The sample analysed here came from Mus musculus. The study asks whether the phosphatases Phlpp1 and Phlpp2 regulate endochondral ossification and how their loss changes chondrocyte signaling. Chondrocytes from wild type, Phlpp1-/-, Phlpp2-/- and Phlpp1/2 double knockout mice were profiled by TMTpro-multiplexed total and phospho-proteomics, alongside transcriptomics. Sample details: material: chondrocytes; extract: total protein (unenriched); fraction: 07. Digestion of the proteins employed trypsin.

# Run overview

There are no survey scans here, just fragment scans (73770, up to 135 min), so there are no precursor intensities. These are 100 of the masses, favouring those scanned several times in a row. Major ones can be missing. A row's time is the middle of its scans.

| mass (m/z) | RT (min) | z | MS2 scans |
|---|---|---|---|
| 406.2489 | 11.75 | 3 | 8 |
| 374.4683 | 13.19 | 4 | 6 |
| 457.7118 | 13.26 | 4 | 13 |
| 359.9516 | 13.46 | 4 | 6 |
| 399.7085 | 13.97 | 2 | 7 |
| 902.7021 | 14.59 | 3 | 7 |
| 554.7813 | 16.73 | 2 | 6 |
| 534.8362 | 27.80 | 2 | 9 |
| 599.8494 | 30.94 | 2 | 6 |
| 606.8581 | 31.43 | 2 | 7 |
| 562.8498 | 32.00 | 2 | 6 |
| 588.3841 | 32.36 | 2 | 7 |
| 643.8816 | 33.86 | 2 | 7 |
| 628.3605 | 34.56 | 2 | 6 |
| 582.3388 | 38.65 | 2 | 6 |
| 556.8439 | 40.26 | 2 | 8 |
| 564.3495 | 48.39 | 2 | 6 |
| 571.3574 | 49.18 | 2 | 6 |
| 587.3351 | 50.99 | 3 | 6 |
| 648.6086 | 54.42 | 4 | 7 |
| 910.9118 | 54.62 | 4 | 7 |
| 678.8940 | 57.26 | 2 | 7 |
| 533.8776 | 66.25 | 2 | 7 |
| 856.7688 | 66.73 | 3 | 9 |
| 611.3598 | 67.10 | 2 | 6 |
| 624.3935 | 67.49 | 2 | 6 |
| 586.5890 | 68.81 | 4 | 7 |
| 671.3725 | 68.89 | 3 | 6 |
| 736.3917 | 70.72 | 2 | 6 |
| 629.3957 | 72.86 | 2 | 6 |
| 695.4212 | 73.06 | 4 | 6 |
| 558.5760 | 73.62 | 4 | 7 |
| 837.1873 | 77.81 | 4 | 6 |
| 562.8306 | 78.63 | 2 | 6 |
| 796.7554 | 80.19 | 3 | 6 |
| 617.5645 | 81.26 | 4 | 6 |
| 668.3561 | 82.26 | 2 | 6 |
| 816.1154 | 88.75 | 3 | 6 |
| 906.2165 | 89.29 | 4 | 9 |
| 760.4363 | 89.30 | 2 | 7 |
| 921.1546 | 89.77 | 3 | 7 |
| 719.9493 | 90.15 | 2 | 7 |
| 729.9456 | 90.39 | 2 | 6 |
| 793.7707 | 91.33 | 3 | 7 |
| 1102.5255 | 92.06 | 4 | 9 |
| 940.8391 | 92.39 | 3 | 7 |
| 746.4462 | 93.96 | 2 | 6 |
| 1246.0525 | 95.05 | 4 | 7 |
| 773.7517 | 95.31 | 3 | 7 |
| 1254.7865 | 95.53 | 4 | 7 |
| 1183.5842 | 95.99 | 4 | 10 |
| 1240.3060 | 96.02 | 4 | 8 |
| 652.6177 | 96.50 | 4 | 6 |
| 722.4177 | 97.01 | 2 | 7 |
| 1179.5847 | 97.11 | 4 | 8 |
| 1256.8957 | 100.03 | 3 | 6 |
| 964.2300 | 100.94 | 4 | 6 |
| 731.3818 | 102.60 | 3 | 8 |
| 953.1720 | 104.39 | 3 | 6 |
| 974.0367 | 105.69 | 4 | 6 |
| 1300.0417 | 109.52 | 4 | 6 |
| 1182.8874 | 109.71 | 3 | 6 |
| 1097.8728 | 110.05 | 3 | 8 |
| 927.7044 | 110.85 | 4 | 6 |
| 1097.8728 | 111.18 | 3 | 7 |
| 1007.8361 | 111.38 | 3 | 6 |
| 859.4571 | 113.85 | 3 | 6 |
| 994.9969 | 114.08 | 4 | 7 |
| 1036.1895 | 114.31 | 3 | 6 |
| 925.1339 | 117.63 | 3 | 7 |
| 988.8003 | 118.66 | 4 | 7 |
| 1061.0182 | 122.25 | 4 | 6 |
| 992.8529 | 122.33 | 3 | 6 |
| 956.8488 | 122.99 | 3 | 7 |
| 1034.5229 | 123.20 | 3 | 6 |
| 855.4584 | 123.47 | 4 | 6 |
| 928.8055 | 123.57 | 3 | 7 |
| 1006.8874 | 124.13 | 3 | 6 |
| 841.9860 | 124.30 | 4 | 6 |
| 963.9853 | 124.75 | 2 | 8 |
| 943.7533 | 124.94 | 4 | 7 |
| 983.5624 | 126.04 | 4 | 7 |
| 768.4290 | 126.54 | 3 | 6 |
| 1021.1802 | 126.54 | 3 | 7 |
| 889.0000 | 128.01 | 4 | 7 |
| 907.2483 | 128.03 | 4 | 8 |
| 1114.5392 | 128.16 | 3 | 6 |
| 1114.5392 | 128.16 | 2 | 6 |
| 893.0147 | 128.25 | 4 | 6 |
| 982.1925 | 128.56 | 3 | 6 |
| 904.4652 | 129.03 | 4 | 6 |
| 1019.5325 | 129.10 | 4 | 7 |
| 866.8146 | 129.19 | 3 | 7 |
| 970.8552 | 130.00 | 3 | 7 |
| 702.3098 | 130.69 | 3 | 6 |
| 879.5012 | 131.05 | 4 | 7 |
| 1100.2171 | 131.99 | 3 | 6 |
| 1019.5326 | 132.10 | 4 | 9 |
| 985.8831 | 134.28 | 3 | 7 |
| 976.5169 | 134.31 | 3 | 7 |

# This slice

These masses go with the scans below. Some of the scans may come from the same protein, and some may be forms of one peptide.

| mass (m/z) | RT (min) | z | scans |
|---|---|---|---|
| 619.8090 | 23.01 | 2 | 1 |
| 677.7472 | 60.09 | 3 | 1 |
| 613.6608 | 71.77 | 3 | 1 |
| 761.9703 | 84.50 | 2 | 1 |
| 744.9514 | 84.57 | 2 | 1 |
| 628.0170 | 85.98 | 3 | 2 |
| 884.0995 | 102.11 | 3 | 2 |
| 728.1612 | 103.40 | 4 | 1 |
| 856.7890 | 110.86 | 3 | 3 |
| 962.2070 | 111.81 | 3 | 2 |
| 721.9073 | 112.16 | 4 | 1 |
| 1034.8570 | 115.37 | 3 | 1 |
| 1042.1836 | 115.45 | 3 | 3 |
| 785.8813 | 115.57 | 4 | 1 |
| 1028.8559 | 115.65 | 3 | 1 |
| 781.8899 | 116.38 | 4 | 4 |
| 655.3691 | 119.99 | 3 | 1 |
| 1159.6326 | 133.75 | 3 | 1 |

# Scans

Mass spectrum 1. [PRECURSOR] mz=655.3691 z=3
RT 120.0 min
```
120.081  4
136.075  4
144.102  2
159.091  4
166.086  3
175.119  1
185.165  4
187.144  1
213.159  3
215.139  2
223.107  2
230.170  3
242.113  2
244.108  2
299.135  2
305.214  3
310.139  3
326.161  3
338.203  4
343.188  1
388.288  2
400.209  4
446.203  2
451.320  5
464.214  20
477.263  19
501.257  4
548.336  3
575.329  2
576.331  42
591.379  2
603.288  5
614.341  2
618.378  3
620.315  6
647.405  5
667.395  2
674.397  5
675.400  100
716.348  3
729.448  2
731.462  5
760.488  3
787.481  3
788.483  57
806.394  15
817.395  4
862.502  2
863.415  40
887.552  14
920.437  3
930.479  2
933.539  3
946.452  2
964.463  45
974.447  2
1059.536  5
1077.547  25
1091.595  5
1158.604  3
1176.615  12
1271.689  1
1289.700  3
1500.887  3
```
Interpreted peaks: 166.086 y1, 223.107 y2, 310.139 y3, 464.214 y5, 620.315 y6, 806.394 y7, 863.415 y8, 964.463 y9, 1077.547 y10, 1176.615 y11, 1289.700 y12, 477.263 b2, 576.331 b3, 675.400 b4, 788.483 b5, 887.552 b6, 1500.887 b11, 446.203 y5-H2O, 603.288 y6-NH3, 946.452 y9-H2O, 1059.536 y10-H2O, 1158.604 y11-H2O, 1271.689 y12-H2O, 862.502 b14-H2O(2+), 548.336 a3, 647.405 a4, 760.488 a5, 185.165 internal-VI-CO, 187.144 internal-LT-CO, 213.159 internal-VI, 215.139 internal-LT, 242.113 internal-PGS, 244.108 internal-GW, 299.135 internal-PGSG, 343.188 internal-WR, 400.209 internal-GWR, 501.257 internal-TGWR, 120.081 immonium F, 159.091 immonium W, 305.214 intact tag
Ranked matches:
1) [TMTpro]-GDVVIVLTGWRPGSGF | 99%

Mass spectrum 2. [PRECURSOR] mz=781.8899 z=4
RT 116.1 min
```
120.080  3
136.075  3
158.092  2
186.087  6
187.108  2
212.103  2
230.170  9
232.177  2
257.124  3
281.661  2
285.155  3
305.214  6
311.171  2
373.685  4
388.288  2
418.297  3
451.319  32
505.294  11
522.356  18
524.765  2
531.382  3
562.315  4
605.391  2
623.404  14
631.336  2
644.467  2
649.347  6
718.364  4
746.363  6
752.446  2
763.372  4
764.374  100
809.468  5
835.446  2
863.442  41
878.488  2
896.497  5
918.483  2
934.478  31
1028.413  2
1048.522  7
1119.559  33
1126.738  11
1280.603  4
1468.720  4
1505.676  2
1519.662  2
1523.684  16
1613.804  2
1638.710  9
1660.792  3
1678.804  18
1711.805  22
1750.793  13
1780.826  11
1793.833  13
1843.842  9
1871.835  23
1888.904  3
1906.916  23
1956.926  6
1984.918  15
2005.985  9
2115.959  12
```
Interpreted peaks: 451.319 y1, 522.356 y2, 623.404 y3, 752.446 y4, 809.468 y5, 896.497 y6, 1793.833 y14, 1906.916 y15, 2005.985 y16, 505.294 b2, 562.315 b3, 649.347 b4, 764.374 b5, 863.442 b6, 934.478 b7, 1048.522 b8, 1119.559 b9, 1468.720 b12, 1711.805 b15, 1871.835 b16, 1984.918 b17, 2115.959 b18, 605.391 y3-H2O, 878.488 y6-H2O, 1888.904 y15-H2O, 631.336 b4-H2O, 746.363 b5-H2O, 835.446 a6, 1843.842 a16, 1956.926 a17, 158.092 internal-AN-CO, 186.087 internal-AN, 257.124 internal-ANA, 285.155 internal-VAN, 305.214 intact tag
Ranked matches:
1) [TMTpro]-AEGSDVANAVLDGADC[Carbamidomethyl]IMLSGETAK[TMTpro] with a sodium ion in place of a proton (+21.982 Da); the site is not settled | 90%

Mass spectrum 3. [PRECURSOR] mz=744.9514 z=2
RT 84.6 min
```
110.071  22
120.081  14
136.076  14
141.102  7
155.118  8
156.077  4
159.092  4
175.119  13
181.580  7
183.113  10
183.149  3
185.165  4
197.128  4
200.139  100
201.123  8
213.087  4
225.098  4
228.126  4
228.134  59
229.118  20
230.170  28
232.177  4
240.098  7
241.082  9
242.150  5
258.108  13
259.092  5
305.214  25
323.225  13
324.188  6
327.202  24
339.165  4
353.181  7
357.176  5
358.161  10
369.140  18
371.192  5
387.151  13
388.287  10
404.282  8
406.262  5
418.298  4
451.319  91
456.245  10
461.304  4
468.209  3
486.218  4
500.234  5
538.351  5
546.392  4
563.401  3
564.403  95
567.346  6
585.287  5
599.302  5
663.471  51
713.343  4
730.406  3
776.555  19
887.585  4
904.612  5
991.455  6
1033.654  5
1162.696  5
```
Interpreted peaks: 451.319 y1, 564.403 y2, 663.471 y3, 776.555 y4, 904.612 y5, 1033.654 y6, 1162.696 y7, 228.134 b2, 327.202 b3, 456.245 b4, 585.287 b5, 713.343 b6, 546.392 y2-H2O, 887.585 y5-NH3, 200.139 a2, 201.123 internal-VE-CO, 229.118 internal-VE, 240.098 internal-EQ-H2O, 241.082 internal-EE-H2O, 242.150 internal-QL, 258.108 internal-EQ, 259.092 internal-EE, 353.181 internal-EQL-H2O, 358.161 internal-VEE, 369.140 internal-EEQ-H2O, 371.192 internal-EQL, 387.151 internal-EEQ, 486.218 internal-VEEQ, 500.234 internal-EEQL, 305.214 intact tag
Ranked matches:
1) NIVEEQLVLK[TMTpro] | 99%

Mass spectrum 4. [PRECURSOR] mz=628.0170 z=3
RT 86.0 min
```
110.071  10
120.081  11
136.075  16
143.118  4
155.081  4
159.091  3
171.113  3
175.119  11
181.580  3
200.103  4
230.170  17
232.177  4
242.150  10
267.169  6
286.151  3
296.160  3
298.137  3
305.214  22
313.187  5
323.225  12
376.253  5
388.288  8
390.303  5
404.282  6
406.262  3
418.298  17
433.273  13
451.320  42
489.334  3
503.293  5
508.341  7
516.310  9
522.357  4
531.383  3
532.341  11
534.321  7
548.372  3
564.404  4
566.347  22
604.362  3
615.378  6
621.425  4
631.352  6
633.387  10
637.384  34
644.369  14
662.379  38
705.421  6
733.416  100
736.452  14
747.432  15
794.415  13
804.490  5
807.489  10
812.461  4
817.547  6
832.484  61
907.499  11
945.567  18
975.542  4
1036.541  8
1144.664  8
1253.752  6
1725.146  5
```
Interpreted peaks: 175.119 y1, 503.293 y4, 631.352 y5, 794.415 y6, 907.499 y7, 1036.541 y8, 418.298 b1, 532.341 b2, 633.387 b3, 747.432 b4, 975.542 b6, 286.151 y2-NH3, 615.378 b3-H2O, 390.303 a1, 136.075 immonium Y, 305.214 intact tag
Ranked matches:
1) [TMTpro]-LNTNVELYQSLQR | 99%

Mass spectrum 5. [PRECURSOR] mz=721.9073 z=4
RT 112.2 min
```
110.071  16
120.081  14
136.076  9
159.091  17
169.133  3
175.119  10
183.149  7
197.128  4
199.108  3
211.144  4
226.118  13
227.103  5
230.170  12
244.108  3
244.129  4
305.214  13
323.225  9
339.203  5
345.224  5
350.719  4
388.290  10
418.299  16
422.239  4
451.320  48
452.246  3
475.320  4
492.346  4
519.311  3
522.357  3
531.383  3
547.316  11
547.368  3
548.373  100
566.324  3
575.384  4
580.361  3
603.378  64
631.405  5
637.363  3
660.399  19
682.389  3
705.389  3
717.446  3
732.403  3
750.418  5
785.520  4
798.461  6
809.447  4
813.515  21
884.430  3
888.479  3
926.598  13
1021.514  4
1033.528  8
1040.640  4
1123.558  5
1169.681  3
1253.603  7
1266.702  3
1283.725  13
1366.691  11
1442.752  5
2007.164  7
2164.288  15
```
Interpreted peaks: 451.320 y1, 548.373 y2, 418.299 b1, 475.320 b2, 603.378 b3, 813.515 b5, 926.598 b6, 1040.640 b7, 1169.681 b8, 1283.725 b9, 1266.702 b9-NH3, 575.384 a3, 785.520 a5, 183.149 internal-PL-CO, 211.144 internal-PL, 226.118 internal-QP, 244.108 internal-GW, 339.203 internal-QPL, 159.091 immonium W, 305.214 intact tag
Ranked matches:
1) [TMTpro]-LGQPLLNENPQLTEGWEIPK[TMTpro] | 99%

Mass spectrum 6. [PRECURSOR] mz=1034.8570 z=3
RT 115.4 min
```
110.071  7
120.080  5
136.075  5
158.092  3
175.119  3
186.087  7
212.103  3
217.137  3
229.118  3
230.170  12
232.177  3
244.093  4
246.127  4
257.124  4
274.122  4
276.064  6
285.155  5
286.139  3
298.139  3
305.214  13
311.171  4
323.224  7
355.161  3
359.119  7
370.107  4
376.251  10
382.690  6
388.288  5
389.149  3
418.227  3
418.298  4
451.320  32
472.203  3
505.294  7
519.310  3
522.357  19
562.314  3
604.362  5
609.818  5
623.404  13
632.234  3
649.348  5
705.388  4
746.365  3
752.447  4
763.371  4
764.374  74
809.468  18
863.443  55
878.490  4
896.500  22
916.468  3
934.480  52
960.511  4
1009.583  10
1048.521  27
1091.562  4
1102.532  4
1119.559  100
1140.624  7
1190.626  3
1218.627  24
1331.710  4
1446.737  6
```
Relative to scan 2, the neutral mass is about 21.98 Da lighter. Shared peaks include that scan's b8, b9, y1, y2, y3, y4, y5 and y6. Moved by the same mass: that scan's b12 to 1446.737.
Interpreted peaks: 451.320 y1, 522.357 y2, 623.404 y3, 752.447 y4, 809.468 y5, 896.500 y6, 1009.583 y7, 1140.624 y8, 376.251 b1, 505.294 b2, 562.314 b3, 649.348 b4, 764.374 b5, 863.443 b6, 934.480 b7, 1048.521 b8, 1119.559 b9, 1218.627 b10, 1331.710 b11, 1446.737 b12, 878.490 y6-H2O, 746.365 b5-H2O, 916.468 b7-H2O, 1102.532 b9-NH3, 1091.562 a9, 1190.626 a10, 158.092 internal-AN-CO, 186.087 internal-AN, 229.118 internal-LD, 244.093 internal-DGA, 246.127 internal-C[Carbamidomethyl]I-CO, 257.124 internal-ANA, 274.122 internal-C[Carbamidomethyl]I, 276.064 internal-DC[Carbamidomethyl], 285.155 internal-VAN, 286.139 internal-DVA, 359.119 internal-DGAD, 389.149 internal-DC[Carbamidomethyl]I, 305.214 intact tag
Ranked matches:
1) [TMTpro]-AEGSDVANAVLDGADC[Carbamidomethyl]IMLSGETAK[TMTpro] | 99%

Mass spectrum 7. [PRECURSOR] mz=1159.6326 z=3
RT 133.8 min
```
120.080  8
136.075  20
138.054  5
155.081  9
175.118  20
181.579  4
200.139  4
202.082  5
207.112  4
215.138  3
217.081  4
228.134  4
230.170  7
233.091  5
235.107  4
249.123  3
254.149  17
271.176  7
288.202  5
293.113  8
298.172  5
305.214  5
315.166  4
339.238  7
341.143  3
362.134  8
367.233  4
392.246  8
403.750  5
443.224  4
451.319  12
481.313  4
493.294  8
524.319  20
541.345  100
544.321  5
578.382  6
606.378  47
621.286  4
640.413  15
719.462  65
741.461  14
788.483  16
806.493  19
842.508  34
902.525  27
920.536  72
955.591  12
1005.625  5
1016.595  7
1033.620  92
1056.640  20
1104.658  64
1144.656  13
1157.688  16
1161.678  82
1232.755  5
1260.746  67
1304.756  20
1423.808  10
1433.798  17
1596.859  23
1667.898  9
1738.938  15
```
Interpreted peaks: 175.118 y1, 288.202 y2, 541.345 y5, 271.176 y5(2+), 640.413 y6, 741.461 y7, 842.508 y8, 955.591 y9, 1056.640 y10, 1157.688 y11, 1304.756 y12, 1433.798 y13, 1596.859 y14, 1667.898 y15, 392.246 b1, 493.294 b2, 606.378 b3, 719.462 b4, 806.493 b5, 920.536 b6, 1033.620 b7, 1104.658 b8, 1161.678 b9, 1260.746 b10, 1423.808 b11, 1738.938 b14, 524.319 y5-NH3, 788.483 b5-H2O, 902.525 b6-H2O, 1016.595 b7-NH3, 1144.656 b9-NH3, 578.382 a3, 1005.625 a7, 1232.755 a10, 155.081 internal-PG, 200.139 internal-NL-CO, 202.082 internal-SN, 207.112 internal-AY-CO, 215.138 internal-TL, 217.081 internal-SE, 228.134 internal-NL, 235.107 internal-AY, 249.123 internal-FT, 254.149 internal-VPG, 293.113 internal-YE, 315.166 internal-LSN, 367.233 internal-PGVI, 120.080 immonium F, 136.075 immonium Y, 305.214 intact tag
Ranked matches:
1) [TMTpro]-STLLSNLAGVYSEVAAYEFTTLTTVPGVIR | 99%

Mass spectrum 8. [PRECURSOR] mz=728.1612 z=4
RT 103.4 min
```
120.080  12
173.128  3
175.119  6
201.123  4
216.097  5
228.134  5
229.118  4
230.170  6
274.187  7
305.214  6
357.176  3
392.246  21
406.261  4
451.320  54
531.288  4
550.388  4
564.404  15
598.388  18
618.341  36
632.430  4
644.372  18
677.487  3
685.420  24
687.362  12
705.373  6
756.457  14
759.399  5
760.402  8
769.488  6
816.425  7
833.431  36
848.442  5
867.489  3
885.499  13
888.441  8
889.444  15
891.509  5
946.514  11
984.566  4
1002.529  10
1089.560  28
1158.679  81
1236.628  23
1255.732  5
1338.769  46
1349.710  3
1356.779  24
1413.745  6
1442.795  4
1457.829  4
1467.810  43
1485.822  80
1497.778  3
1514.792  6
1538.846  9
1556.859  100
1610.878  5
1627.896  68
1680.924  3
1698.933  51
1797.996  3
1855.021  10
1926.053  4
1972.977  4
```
Interpreted peaks: 451.320 y1, 598.388 y2, 685.420 y3, 756.457 y4, 885.499 y5, 984.566 y6, 1158.679 b8, 1255.732 b9, 1356.779 b10, 1485.822 b11, 1556.859 b12, 1627.896 b13, 1698.933 b14, 1797.996 b15, 1855.021 b16, 1926.053 b17, 867.489 y5-H2O, 1338.769 b10-H2O, 1467.810 b11-H2O, 1538.846 b12-H2O, 1610.878 b13-NH3, 1680.924 b14-H2O, 1457.829 a11, 201.123 internal-VE-CO, 228.134 internal-AVG, 229.118 internal-VE, 357.176 internal-GAVE, 120.080 immonium F, 305.214 intact tag
Ranked matches:
1) [TMTpro]-RLAPITSDPTEAAAVGAVEASFK[TMTpro] | 99%
Another precursor seems to contribute: [TMTpro]-SPESQLFSIEDIQEVR/3 at m/z 727.72, with 175.119 y1, 274.187 y2, 531.288 y4, 618.341 b3, 644.372 y5, 705.373 b4, 759.399 y6, 833.431 b5, 888.441 y7, 946.514 b6

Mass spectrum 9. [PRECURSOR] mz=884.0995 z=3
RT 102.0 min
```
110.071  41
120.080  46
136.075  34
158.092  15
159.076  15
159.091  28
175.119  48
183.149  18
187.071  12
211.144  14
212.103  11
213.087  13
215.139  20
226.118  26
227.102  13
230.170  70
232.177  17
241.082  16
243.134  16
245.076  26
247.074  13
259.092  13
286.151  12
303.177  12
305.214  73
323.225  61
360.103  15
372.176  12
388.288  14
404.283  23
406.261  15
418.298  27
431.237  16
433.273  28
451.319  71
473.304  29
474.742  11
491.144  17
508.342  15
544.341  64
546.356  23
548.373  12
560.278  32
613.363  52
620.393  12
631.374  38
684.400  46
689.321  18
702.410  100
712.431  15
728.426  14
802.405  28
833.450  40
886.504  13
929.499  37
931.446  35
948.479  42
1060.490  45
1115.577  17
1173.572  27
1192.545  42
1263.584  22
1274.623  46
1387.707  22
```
Interpreted peaks: 175.119 y1, 303.177 y2, 431.237 y3, 560.278 y4, 689.321 y5, 802.405 y6, 931.446 y7, 1060.490 y8, 1173.572 y9, 1274.623 y10, 1387.707 y11, 473.304 b2, 544.341 b3, 631.374 b4, 702.410 b5, 833.450 b6, 948.479 b7, 1192.545 b9, 1263.584 b10, 158.092 y1-NH3, 286.151 y2-NH3, 613.363 b4-H2O, 684.400 b5-H2O, 159.076 internal-AS, 187.071 internal-DA, 215.139 internal-LT, 241.082 internal-EE-H2O, 243.134 internal-LE, 245.076 internal-DE, 247.074 internal-MD, 259.092 internal-EE, 360.103 internal-DED, 372.176 internal-LEE, 491.144 internal-MDED, 305.214 intact tag
Ranked matches:
1) [TMTpro]-PAASAMDEDALTLEELEEQQR | 99%

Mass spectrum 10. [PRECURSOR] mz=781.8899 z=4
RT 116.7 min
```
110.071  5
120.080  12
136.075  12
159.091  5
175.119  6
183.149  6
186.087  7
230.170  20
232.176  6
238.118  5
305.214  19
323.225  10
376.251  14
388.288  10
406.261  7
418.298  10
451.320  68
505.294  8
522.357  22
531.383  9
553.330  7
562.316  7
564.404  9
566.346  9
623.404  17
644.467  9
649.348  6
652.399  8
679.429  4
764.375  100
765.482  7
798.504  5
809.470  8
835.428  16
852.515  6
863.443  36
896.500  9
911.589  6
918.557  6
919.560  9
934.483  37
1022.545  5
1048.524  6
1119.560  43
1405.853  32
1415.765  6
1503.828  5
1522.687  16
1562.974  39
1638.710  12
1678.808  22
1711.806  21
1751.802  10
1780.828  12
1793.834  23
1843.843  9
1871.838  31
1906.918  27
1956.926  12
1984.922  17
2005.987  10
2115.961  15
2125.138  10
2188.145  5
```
Same precursor as scan 2. A modification may sit on another residue here, which would move the fragments between the two sites. The peaks in common include scan 2's y1, y2, y3, y5, y6, y14, y15 and y16.
Interpreted peaks: 451.320 y1, 522.357 y2, 623.404 y3, 809.470 y5, 896.500 y6, 1678.808 y13, 1793.834 y14, 1906.918 y15, 2005.987 y16, 376.251 b1, 505.294 b2, 562.316 b3, 649.348 b4, 764.375 b5, 863.443 b6, 934.483 b7, 1048.524 b8, 1119.560 b9, 1711.806 b15, 1871.838 b16, 1984.922 b17, 2115.961 b18, 1843.843 a16, 1956.926 a17, 186.087 internal-AN, 305.214 intact tag
Ranked matches:
1) [TMTpro]-AEGSDVANAVLDGADC[Carbamidomethyl]IMLSGETAK[TMTpro] with a sodium ion in place of a proton (+21.982 Da) (unlocalised) | 90%

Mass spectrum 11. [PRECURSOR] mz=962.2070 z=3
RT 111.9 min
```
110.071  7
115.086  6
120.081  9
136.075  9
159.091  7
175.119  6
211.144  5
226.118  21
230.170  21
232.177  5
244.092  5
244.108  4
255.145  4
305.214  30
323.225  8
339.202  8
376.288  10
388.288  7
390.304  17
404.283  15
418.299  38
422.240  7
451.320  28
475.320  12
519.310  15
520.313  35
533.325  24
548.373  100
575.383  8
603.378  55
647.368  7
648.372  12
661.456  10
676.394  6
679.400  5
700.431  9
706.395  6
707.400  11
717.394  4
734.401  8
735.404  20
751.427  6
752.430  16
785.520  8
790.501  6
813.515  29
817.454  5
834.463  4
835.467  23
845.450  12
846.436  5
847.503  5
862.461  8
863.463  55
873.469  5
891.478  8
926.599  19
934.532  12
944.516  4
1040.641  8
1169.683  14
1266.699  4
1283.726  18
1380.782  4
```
Same neutral mass as scan 5, at another charge and at about the same time. Shared peaks include that scan's b3, b5, b6, b7, b8, b9, y1 and y2.
Interpreted peaks: 451.320 y1, 548.373 y2, 661.456 y3, 790.501 y4, 418.299 b1, 475.320 b2, 603.378 b3, 700.431 b4, 813.515 b5, 926.599 b6, 1040.641 b7, 1169.683 b8, 1283.726 b9, 1380.782 b10, 1266.699 b9-NH3, 390.304 a1, 575.383 a3, 785.520 a5, 211.144 internal-PL, 226.118 internal-QP, 244.092 internal-NE, 244.108 internal-GW, 339.202 internal-QPL, 159.091 immonium W, 305.214 intact tag
Ranked matches:
1) [TMTpro]-LGQPLLNENPQLTEGWEIPK[TMTpro] | 99%

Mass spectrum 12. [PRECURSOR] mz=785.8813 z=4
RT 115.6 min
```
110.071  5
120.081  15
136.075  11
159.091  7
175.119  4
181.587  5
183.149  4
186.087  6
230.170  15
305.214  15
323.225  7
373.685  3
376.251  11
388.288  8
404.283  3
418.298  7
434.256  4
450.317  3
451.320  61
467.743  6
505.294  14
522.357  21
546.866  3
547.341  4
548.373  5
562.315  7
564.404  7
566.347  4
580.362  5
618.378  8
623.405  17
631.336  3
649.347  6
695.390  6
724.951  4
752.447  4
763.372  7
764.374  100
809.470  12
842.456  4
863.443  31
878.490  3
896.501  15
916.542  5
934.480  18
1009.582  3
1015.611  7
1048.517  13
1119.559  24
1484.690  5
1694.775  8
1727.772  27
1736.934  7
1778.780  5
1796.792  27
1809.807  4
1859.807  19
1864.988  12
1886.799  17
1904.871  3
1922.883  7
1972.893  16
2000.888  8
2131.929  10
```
Relative to scan 6, this peptide measures about 37.95 Da heavier. The peaks in common include that scan's b9, y1, y2, y3, y4, y5, y6 and y7. Shifted by that mass: that scan's b12 to 1484.690.
Interpreted peaks: 451.320 y1, 522.357 y2, 623.405 y3, 752.447 y4, 809.470 y5, 896.501 y6, 1009.582 y7, 1809.807 y14, 1922.883 y15, 376.251 b1, 505.294 b2, 562.315 b3, 649.347 b4, 764.374 b5, 863.443 b6, 934.480 b7, 1048.517 b8, 1119.559 b9, 1484.690 b12, 1727.772 b15, 2000.888 b17, 2131.929 b18, 878.490 y6-H2O, 1904.871 y15-H2O, 631.336 b4-H2O, 1972.893 a17, 186.087 internal-AN, 305.214 intact tag
Ranked matches:
1) [TMTpro]-AEGSDVANAVLDGADC[Carbamidomethyl]IMLSGETAK[TMTpro] plus a calcium ion in place of two protons (+37.947 Da), site not determined | 90%

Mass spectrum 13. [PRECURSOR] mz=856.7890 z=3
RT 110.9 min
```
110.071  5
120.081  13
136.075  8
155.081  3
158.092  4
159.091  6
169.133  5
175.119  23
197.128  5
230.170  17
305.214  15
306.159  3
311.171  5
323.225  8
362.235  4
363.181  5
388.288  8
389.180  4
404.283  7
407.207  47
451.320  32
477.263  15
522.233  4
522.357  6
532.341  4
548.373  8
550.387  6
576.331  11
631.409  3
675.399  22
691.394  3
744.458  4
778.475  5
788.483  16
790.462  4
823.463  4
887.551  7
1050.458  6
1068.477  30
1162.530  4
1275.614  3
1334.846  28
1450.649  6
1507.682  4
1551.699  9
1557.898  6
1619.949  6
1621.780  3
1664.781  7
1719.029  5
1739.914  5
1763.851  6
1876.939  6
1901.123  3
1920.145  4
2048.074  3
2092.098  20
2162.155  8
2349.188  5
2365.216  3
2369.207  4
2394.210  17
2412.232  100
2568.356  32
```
Compared with scan 1, this peptide measures about 604.26 Da heavier. The peaks in common include scan 1's b2, b3, b4, b5 and b6. Moved by the same mass: that scan's y5 to 1068.477 (y10 here).
Interpreted peaks: 175.119 y1, 306.159 y2, 407.207 y3, 522.233 y4, 1068.477 y10, 2092.098 y19, 362.235 b1, 477.263 b2, 576.331 b3, 675.399 b4, 788.483 b5, 887.551 b6, 2162.155 b18, 158.092 y1-NH3, 1050.458 y10-H2O, 1450.649 y13-NH3, 1551.699 y14-NH3, 1664.781 y15-NH3, 1763.851 y16-NH3, 1876.939 y17-NH3, 790.462 b12-H2O(2+), 2568.356 prec, 155.081 internal-PG, 120.081 immonium F, 159.091 immonium W, 305.214 intact tag
Ranked matches:
1) [TMTpro]-GDVVIVLTGWRPGSGFTN[Deamidated]TMR | 99%

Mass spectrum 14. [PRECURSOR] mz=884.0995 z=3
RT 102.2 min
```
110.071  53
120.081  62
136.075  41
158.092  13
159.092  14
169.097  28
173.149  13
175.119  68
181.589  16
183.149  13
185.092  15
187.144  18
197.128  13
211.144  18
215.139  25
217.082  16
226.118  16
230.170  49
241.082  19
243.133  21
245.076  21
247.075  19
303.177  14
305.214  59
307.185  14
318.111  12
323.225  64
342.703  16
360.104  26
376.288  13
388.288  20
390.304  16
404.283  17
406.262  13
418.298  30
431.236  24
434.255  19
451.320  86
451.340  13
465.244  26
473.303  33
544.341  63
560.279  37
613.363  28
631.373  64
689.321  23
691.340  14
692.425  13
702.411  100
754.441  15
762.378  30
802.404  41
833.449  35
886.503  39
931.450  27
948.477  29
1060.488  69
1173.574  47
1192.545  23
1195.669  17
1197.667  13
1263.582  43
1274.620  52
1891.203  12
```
The same precursor as scan 9 and at about the same time. Shared peaks include scan 9's y3, y4, y5, y6, y7, y8, y9 and y10.
Interpreted peaks: 175.119 y1, 303.177 y2, 431.236 y3, 560.279 y4, 689.321 y5, 802.404 y6, 931.450 y7, 1060.488 y8, 1173.574 y9, 1274.620 y10, 473.303 b2, 544.341 b3, 631.373 b4, 702.411 b5, 833.449 b6, 948.477 b7, 1192.545 b9, 1263.582 b10, 158.092 y1-NH3, 613.363 b4-H2O, 187.144 internal-LT-CO, 197.128 internal-LT-H2O, 215.139 internal-LT, 217.082 internal-DE-CO, 243.133 internal-LE, 245.076 internal-DE, 247.075 internal-MD, 318.111 internal-AMD, 360.104 internal-DED, 305.214 intact tag
Ranked matches:
1) [TMTpro]-PAASAMDEDALTLEELEEQQR | 99%

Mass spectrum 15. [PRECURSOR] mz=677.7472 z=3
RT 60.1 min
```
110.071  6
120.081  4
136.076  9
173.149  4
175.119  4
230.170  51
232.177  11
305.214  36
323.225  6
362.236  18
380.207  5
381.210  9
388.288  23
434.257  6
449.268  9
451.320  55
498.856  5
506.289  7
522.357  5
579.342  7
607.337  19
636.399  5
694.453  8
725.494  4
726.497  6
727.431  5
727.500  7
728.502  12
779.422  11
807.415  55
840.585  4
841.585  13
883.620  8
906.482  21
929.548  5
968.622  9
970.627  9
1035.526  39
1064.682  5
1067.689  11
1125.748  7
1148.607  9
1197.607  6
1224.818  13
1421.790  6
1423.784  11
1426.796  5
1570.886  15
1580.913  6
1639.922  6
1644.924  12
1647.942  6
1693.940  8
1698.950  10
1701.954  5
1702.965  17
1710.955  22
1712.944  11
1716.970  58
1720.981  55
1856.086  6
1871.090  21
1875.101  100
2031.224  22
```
Interpreted peaks: 451.320 y1, 883.620 y2, 498.856 y3(2+), 1125.748 y4, 1224.818 y5, 362.236 b1, 449.268 b2, 506.289 b3, 607.337 b4, 807.415 b6, 906.482 b7, 1035.526 b8, 1148.607 b9, 1580.913 b10, 579.342 a4, 779.422 a6, 2031.224 prec, 305.214 intact tag
Ranked matches:
1) [TMTpro]-GSGTAEVELK[TMTpro]K[TMTpro] | 99%

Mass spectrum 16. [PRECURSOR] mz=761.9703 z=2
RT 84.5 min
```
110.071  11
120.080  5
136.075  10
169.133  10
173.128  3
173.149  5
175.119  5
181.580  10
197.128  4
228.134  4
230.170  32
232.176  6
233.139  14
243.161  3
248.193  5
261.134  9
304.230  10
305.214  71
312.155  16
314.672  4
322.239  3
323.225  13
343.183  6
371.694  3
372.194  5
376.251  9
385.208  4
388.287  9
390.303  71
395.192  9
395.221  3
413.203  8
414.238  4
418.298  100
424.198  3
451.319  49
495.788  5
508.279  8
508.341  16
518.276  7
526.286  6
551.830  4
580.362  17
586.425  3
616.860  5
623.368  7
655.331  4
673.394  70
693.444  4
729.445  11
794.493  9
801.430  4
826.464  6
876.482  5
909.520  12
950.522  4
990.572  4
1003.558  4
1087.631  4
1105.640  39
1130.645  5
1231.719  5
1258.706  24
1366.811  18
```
Interpreted peaks: 451.319 y1, 580.362 y2, 693.444 y3, 794.493 y4, 909.520 y5, 1105.640 y7, 418.298 b1, 729.445 b4, 990.572 y6-H2O, 495.788 y6-H2O(2+), 1087.631 y7-H2O, 390.303 a1, 586.425 a3, 312.155 internal-PVD, 413.203 internal-PVDT, 526.286 internal-PVDTL, 655.331 internal-PVDTLE, 305.214 intact tag
Ranked matches:
1) [TMTpro]-IPVDTLEK[TMTpro] | 99%

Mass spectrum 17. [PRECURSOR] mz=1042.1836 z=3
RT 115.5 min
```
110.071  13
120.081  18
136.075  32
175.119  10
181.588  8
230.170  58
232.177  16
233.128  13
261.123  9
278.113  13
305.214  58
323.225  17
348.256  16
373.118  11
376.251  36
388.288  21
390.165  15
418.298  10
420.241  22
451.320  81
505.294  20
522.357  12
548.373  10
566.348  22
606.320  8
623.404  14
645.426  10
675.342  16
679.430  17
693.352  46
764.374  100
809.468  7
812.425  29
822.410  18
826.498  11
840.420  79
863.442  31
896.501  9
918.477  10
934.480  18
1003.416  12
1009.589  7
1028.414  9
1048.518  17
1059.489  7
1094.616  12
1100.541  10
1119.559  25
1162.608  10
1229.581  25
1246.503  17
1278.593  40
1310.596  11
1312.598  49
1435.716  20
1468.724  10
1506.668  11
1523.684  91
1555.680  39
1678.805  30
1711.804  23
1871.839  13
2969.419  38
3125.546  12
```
Same neutral mass as scan 2, in a different charge state. Shared peaks include scan 2's b12, b15, b16, y1, y2, y3, y5 and y6.
Interpreted peaks: 451.320 y1, 522.357 y2, 623.404 y3, 809.468 y5, 896.501 y6, 1009.589 y7, 376.251 b1, 505.294 b2, 764.374 b5, 863.442 b6, 934.480 b7, 1048.518 b8, 1119.559 b9, 1468.724 b12, 1711.804 b15, 1871.839 b16, 348.256 a1, 305.214 intact tag
Ranked matches:
1) [TMTpro]-AEGSDVANAVLDGADC[Carbamidomethyl]IMLSGETAK[TMTpro] + a sodium ion in place of a proton (+21.982 Da) (site open) | 90%

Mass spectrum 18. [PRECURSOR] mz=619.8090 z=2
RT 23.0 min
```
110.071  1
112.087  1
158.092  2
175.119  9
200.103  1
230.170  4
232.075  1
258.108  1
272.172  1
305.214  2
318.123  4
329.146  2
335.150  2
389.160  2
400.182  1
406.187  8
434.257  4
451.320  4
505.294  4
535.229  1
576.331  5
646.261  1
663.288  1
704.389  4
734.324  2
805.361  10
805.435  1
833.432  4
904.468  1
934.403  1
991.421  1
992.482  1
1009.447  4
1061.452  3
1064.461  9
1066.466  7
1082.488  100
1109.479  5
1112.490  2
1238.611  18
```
Interpreted peaks: 175.119 y1, 335.150 y2, 406.187 y3, 535.229 y4, 663.288 y5, 734.324 y6, 805.361 y7, 434.257 b1, 505.294 b2, 576.331 b3, 704.389 b4, 833.432 b5, 904.468 b6, 158.092 y1-NH3, 318.123 y2-NH3, 389.160 y3-NH3, 646.261 y5-NH3, 805.435 a5, 1238.611 prec, 329.146 internal-AQE, 400.182 internal-AAQE, 112.087 immonium R-NH3, 305.214 intact tag
Ranked matches:
1) [TMTpro]-EAAQEAC[Carbamidomethyl]R | 99%

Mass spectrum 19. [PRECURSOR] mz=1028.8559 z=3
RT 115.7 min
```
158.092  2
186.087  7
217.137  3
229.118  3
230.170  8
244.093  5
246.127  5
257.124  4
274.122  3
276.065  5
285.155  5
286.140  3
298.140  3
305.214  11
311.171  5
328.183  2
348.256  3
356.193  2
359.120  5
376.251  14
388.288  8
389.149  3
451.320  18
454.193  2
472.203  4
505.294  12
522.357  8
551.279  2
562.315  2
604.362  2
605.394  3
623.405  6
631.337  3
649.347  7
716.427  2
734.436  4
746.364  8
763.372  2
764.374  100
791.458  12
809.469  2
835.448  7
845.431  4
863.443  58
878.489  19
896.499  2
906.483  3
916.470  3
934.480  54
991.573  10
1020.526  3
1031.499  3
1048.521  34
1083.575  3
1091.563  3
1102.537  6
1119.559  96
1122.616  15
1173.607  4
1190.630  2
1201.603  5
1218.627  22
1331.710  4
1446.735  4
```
Interpreted peaks: none made
Ranked matches: none found

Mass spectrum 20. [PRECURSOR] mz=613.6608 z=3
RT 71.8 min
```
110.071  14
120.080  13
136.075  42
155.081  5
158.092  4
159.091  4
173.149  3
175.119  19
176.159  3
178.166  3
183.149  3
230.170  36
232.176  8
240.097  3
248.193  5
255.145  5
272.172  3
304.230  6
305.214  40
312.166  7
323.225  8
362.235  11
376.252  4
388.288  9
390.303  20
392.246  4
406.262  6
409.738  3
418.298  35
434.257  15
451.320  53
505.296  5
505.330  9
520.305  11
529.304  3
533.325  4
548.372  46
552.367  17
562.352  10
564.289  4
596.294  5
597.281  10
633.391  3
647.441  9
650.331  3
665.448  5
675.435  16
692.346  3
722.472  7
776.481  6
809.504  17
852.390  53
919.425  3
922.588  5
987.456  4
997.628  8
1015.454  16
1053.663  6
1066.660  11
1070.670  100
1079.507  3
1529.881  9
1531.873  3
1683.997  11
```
Interpreted peaks: 451.320 y1, 548.372 y2, 434.257 b1, 650.331 b3, 852.390 b5, 1015.454 b6, 406.262 a1, 987.456 a6, 136.075 immonium Y, 305.214 intact tag
Ranked matches:
1) [TMTpro]-ESESDYLYPK[TMTpro] | 98%

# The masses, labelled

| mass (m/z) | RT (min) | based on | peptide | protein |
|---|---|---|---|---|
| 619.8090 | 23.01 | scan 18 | [TMTpro]-EAAQEAC[Carbamidomethyl]R | Mipep |
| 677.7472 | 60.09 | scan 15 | [TMTpro]-GSGTAEVELK[TMTpro]K[TMTpro] | Pkm |
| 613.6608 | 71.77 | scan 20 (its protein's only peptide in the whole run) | [TMTpro]-ESESDYLYPK[TMTpro] | Plau (rests on one peptide) |
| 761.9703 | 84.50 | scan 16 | [TMTpro]-IPVDTLEK[TMTpro] | Acad9 |
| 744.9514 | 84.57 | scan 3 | NIVEEQLVLK[TMTpro] | Acad9 |
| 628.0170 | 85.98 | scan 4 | [TMTpro]-LNTNVELYQSLQR | Mipep |
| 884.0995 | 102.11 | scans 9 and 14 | [TMTpro]-PAASAMDEDALTLEELEEQQR | Zcchc8 |
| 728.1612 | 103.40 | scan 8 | [TMTpro]-RLAPITSDPTEAAAVGAVEASFK[TMTpro] | Pkm |
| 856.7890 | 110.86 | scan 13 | [TMTpro]-GDVVIVLTGWRPGSGFTN[Deamidated]TMR | Pkm |
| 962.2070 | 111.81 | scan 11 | [TMTpro]-LGQPLLNENPQLTEGWEIPK[TMTpro] | Zcchc8 |
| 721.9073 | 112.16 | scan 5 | [TMTpro]-LGQPLLNENPQLTEGWEIPK[TMTpro] | Zcchc8 |
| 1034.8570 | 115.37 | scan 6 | [TMTpro]-AEGSDVANAVLDGADC[Carbamidomethyl]IMLSGETAK[TMTpro] | Pkm |
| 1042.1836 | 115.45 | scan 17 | [TMTpro]-AEGSDVANAVLDGADC[Carbamidomethyl]IMLSGETAK[TMTpro] plus a sodium ion in place of a proton (+21.982 Da), site not determined | Pkm |
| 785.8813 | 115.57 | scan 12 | [TMTpro]-AEGSDVANAVLDGADC[Carbamidomethyl]IMLSGETAK[TMTpro] + a calcium ion in place of two protons (+37.947 Da) (site open) | Pkm |
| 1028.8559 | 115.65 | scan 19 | unknown | - |
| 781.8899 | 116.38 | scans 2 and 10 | [TMTpro]-AEGSDVANAVLDGADC[Carbamidomethyl]IMLSGETAK[TMTpro] with a sodium ion in place of a proton (+21.982 Da) (unlocalised) | Pkm |
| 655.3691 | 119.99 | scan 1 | [TMTpro]-GDVVIVLTGWRPGSGF | Pkm |
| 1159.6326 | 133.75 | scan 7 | [TMTpro]-STLLSNLAGVYSEVAAYEFTTLTTVPGVIR | Drg1 |

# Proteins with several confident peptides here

- Scans 1, 2, 6, 8, 10, 12, 13, 15 and 17: 5 peptides of Pyruvate kinase PKM (Pkm, P52480). These scans cover residues 126-136, 343-367, 400-422 and 506-526 of its 531 residues.
- Scans 3 and 16: 2 peptides of Complex I assembly factor ACAD9, mitochondrial (Acad9, Q8JZN5). These scans cover residues 97-104 and 526-535 of its 625 residues.
- Scans 4 and 18: 2 peptides of Mitochondrial intermediate peptidase (Mipep, A6H611). These scans cover residues 134-141 and 150-162 of its 711 residues.
- Scans 5, 9, 11 and 14: 2 peptides of Zinc finger CCHC domain-containing protein 8 (Zcchc8, Q9CYA6). These scans cover residues 186-205 and 508-528 of its 709 residues.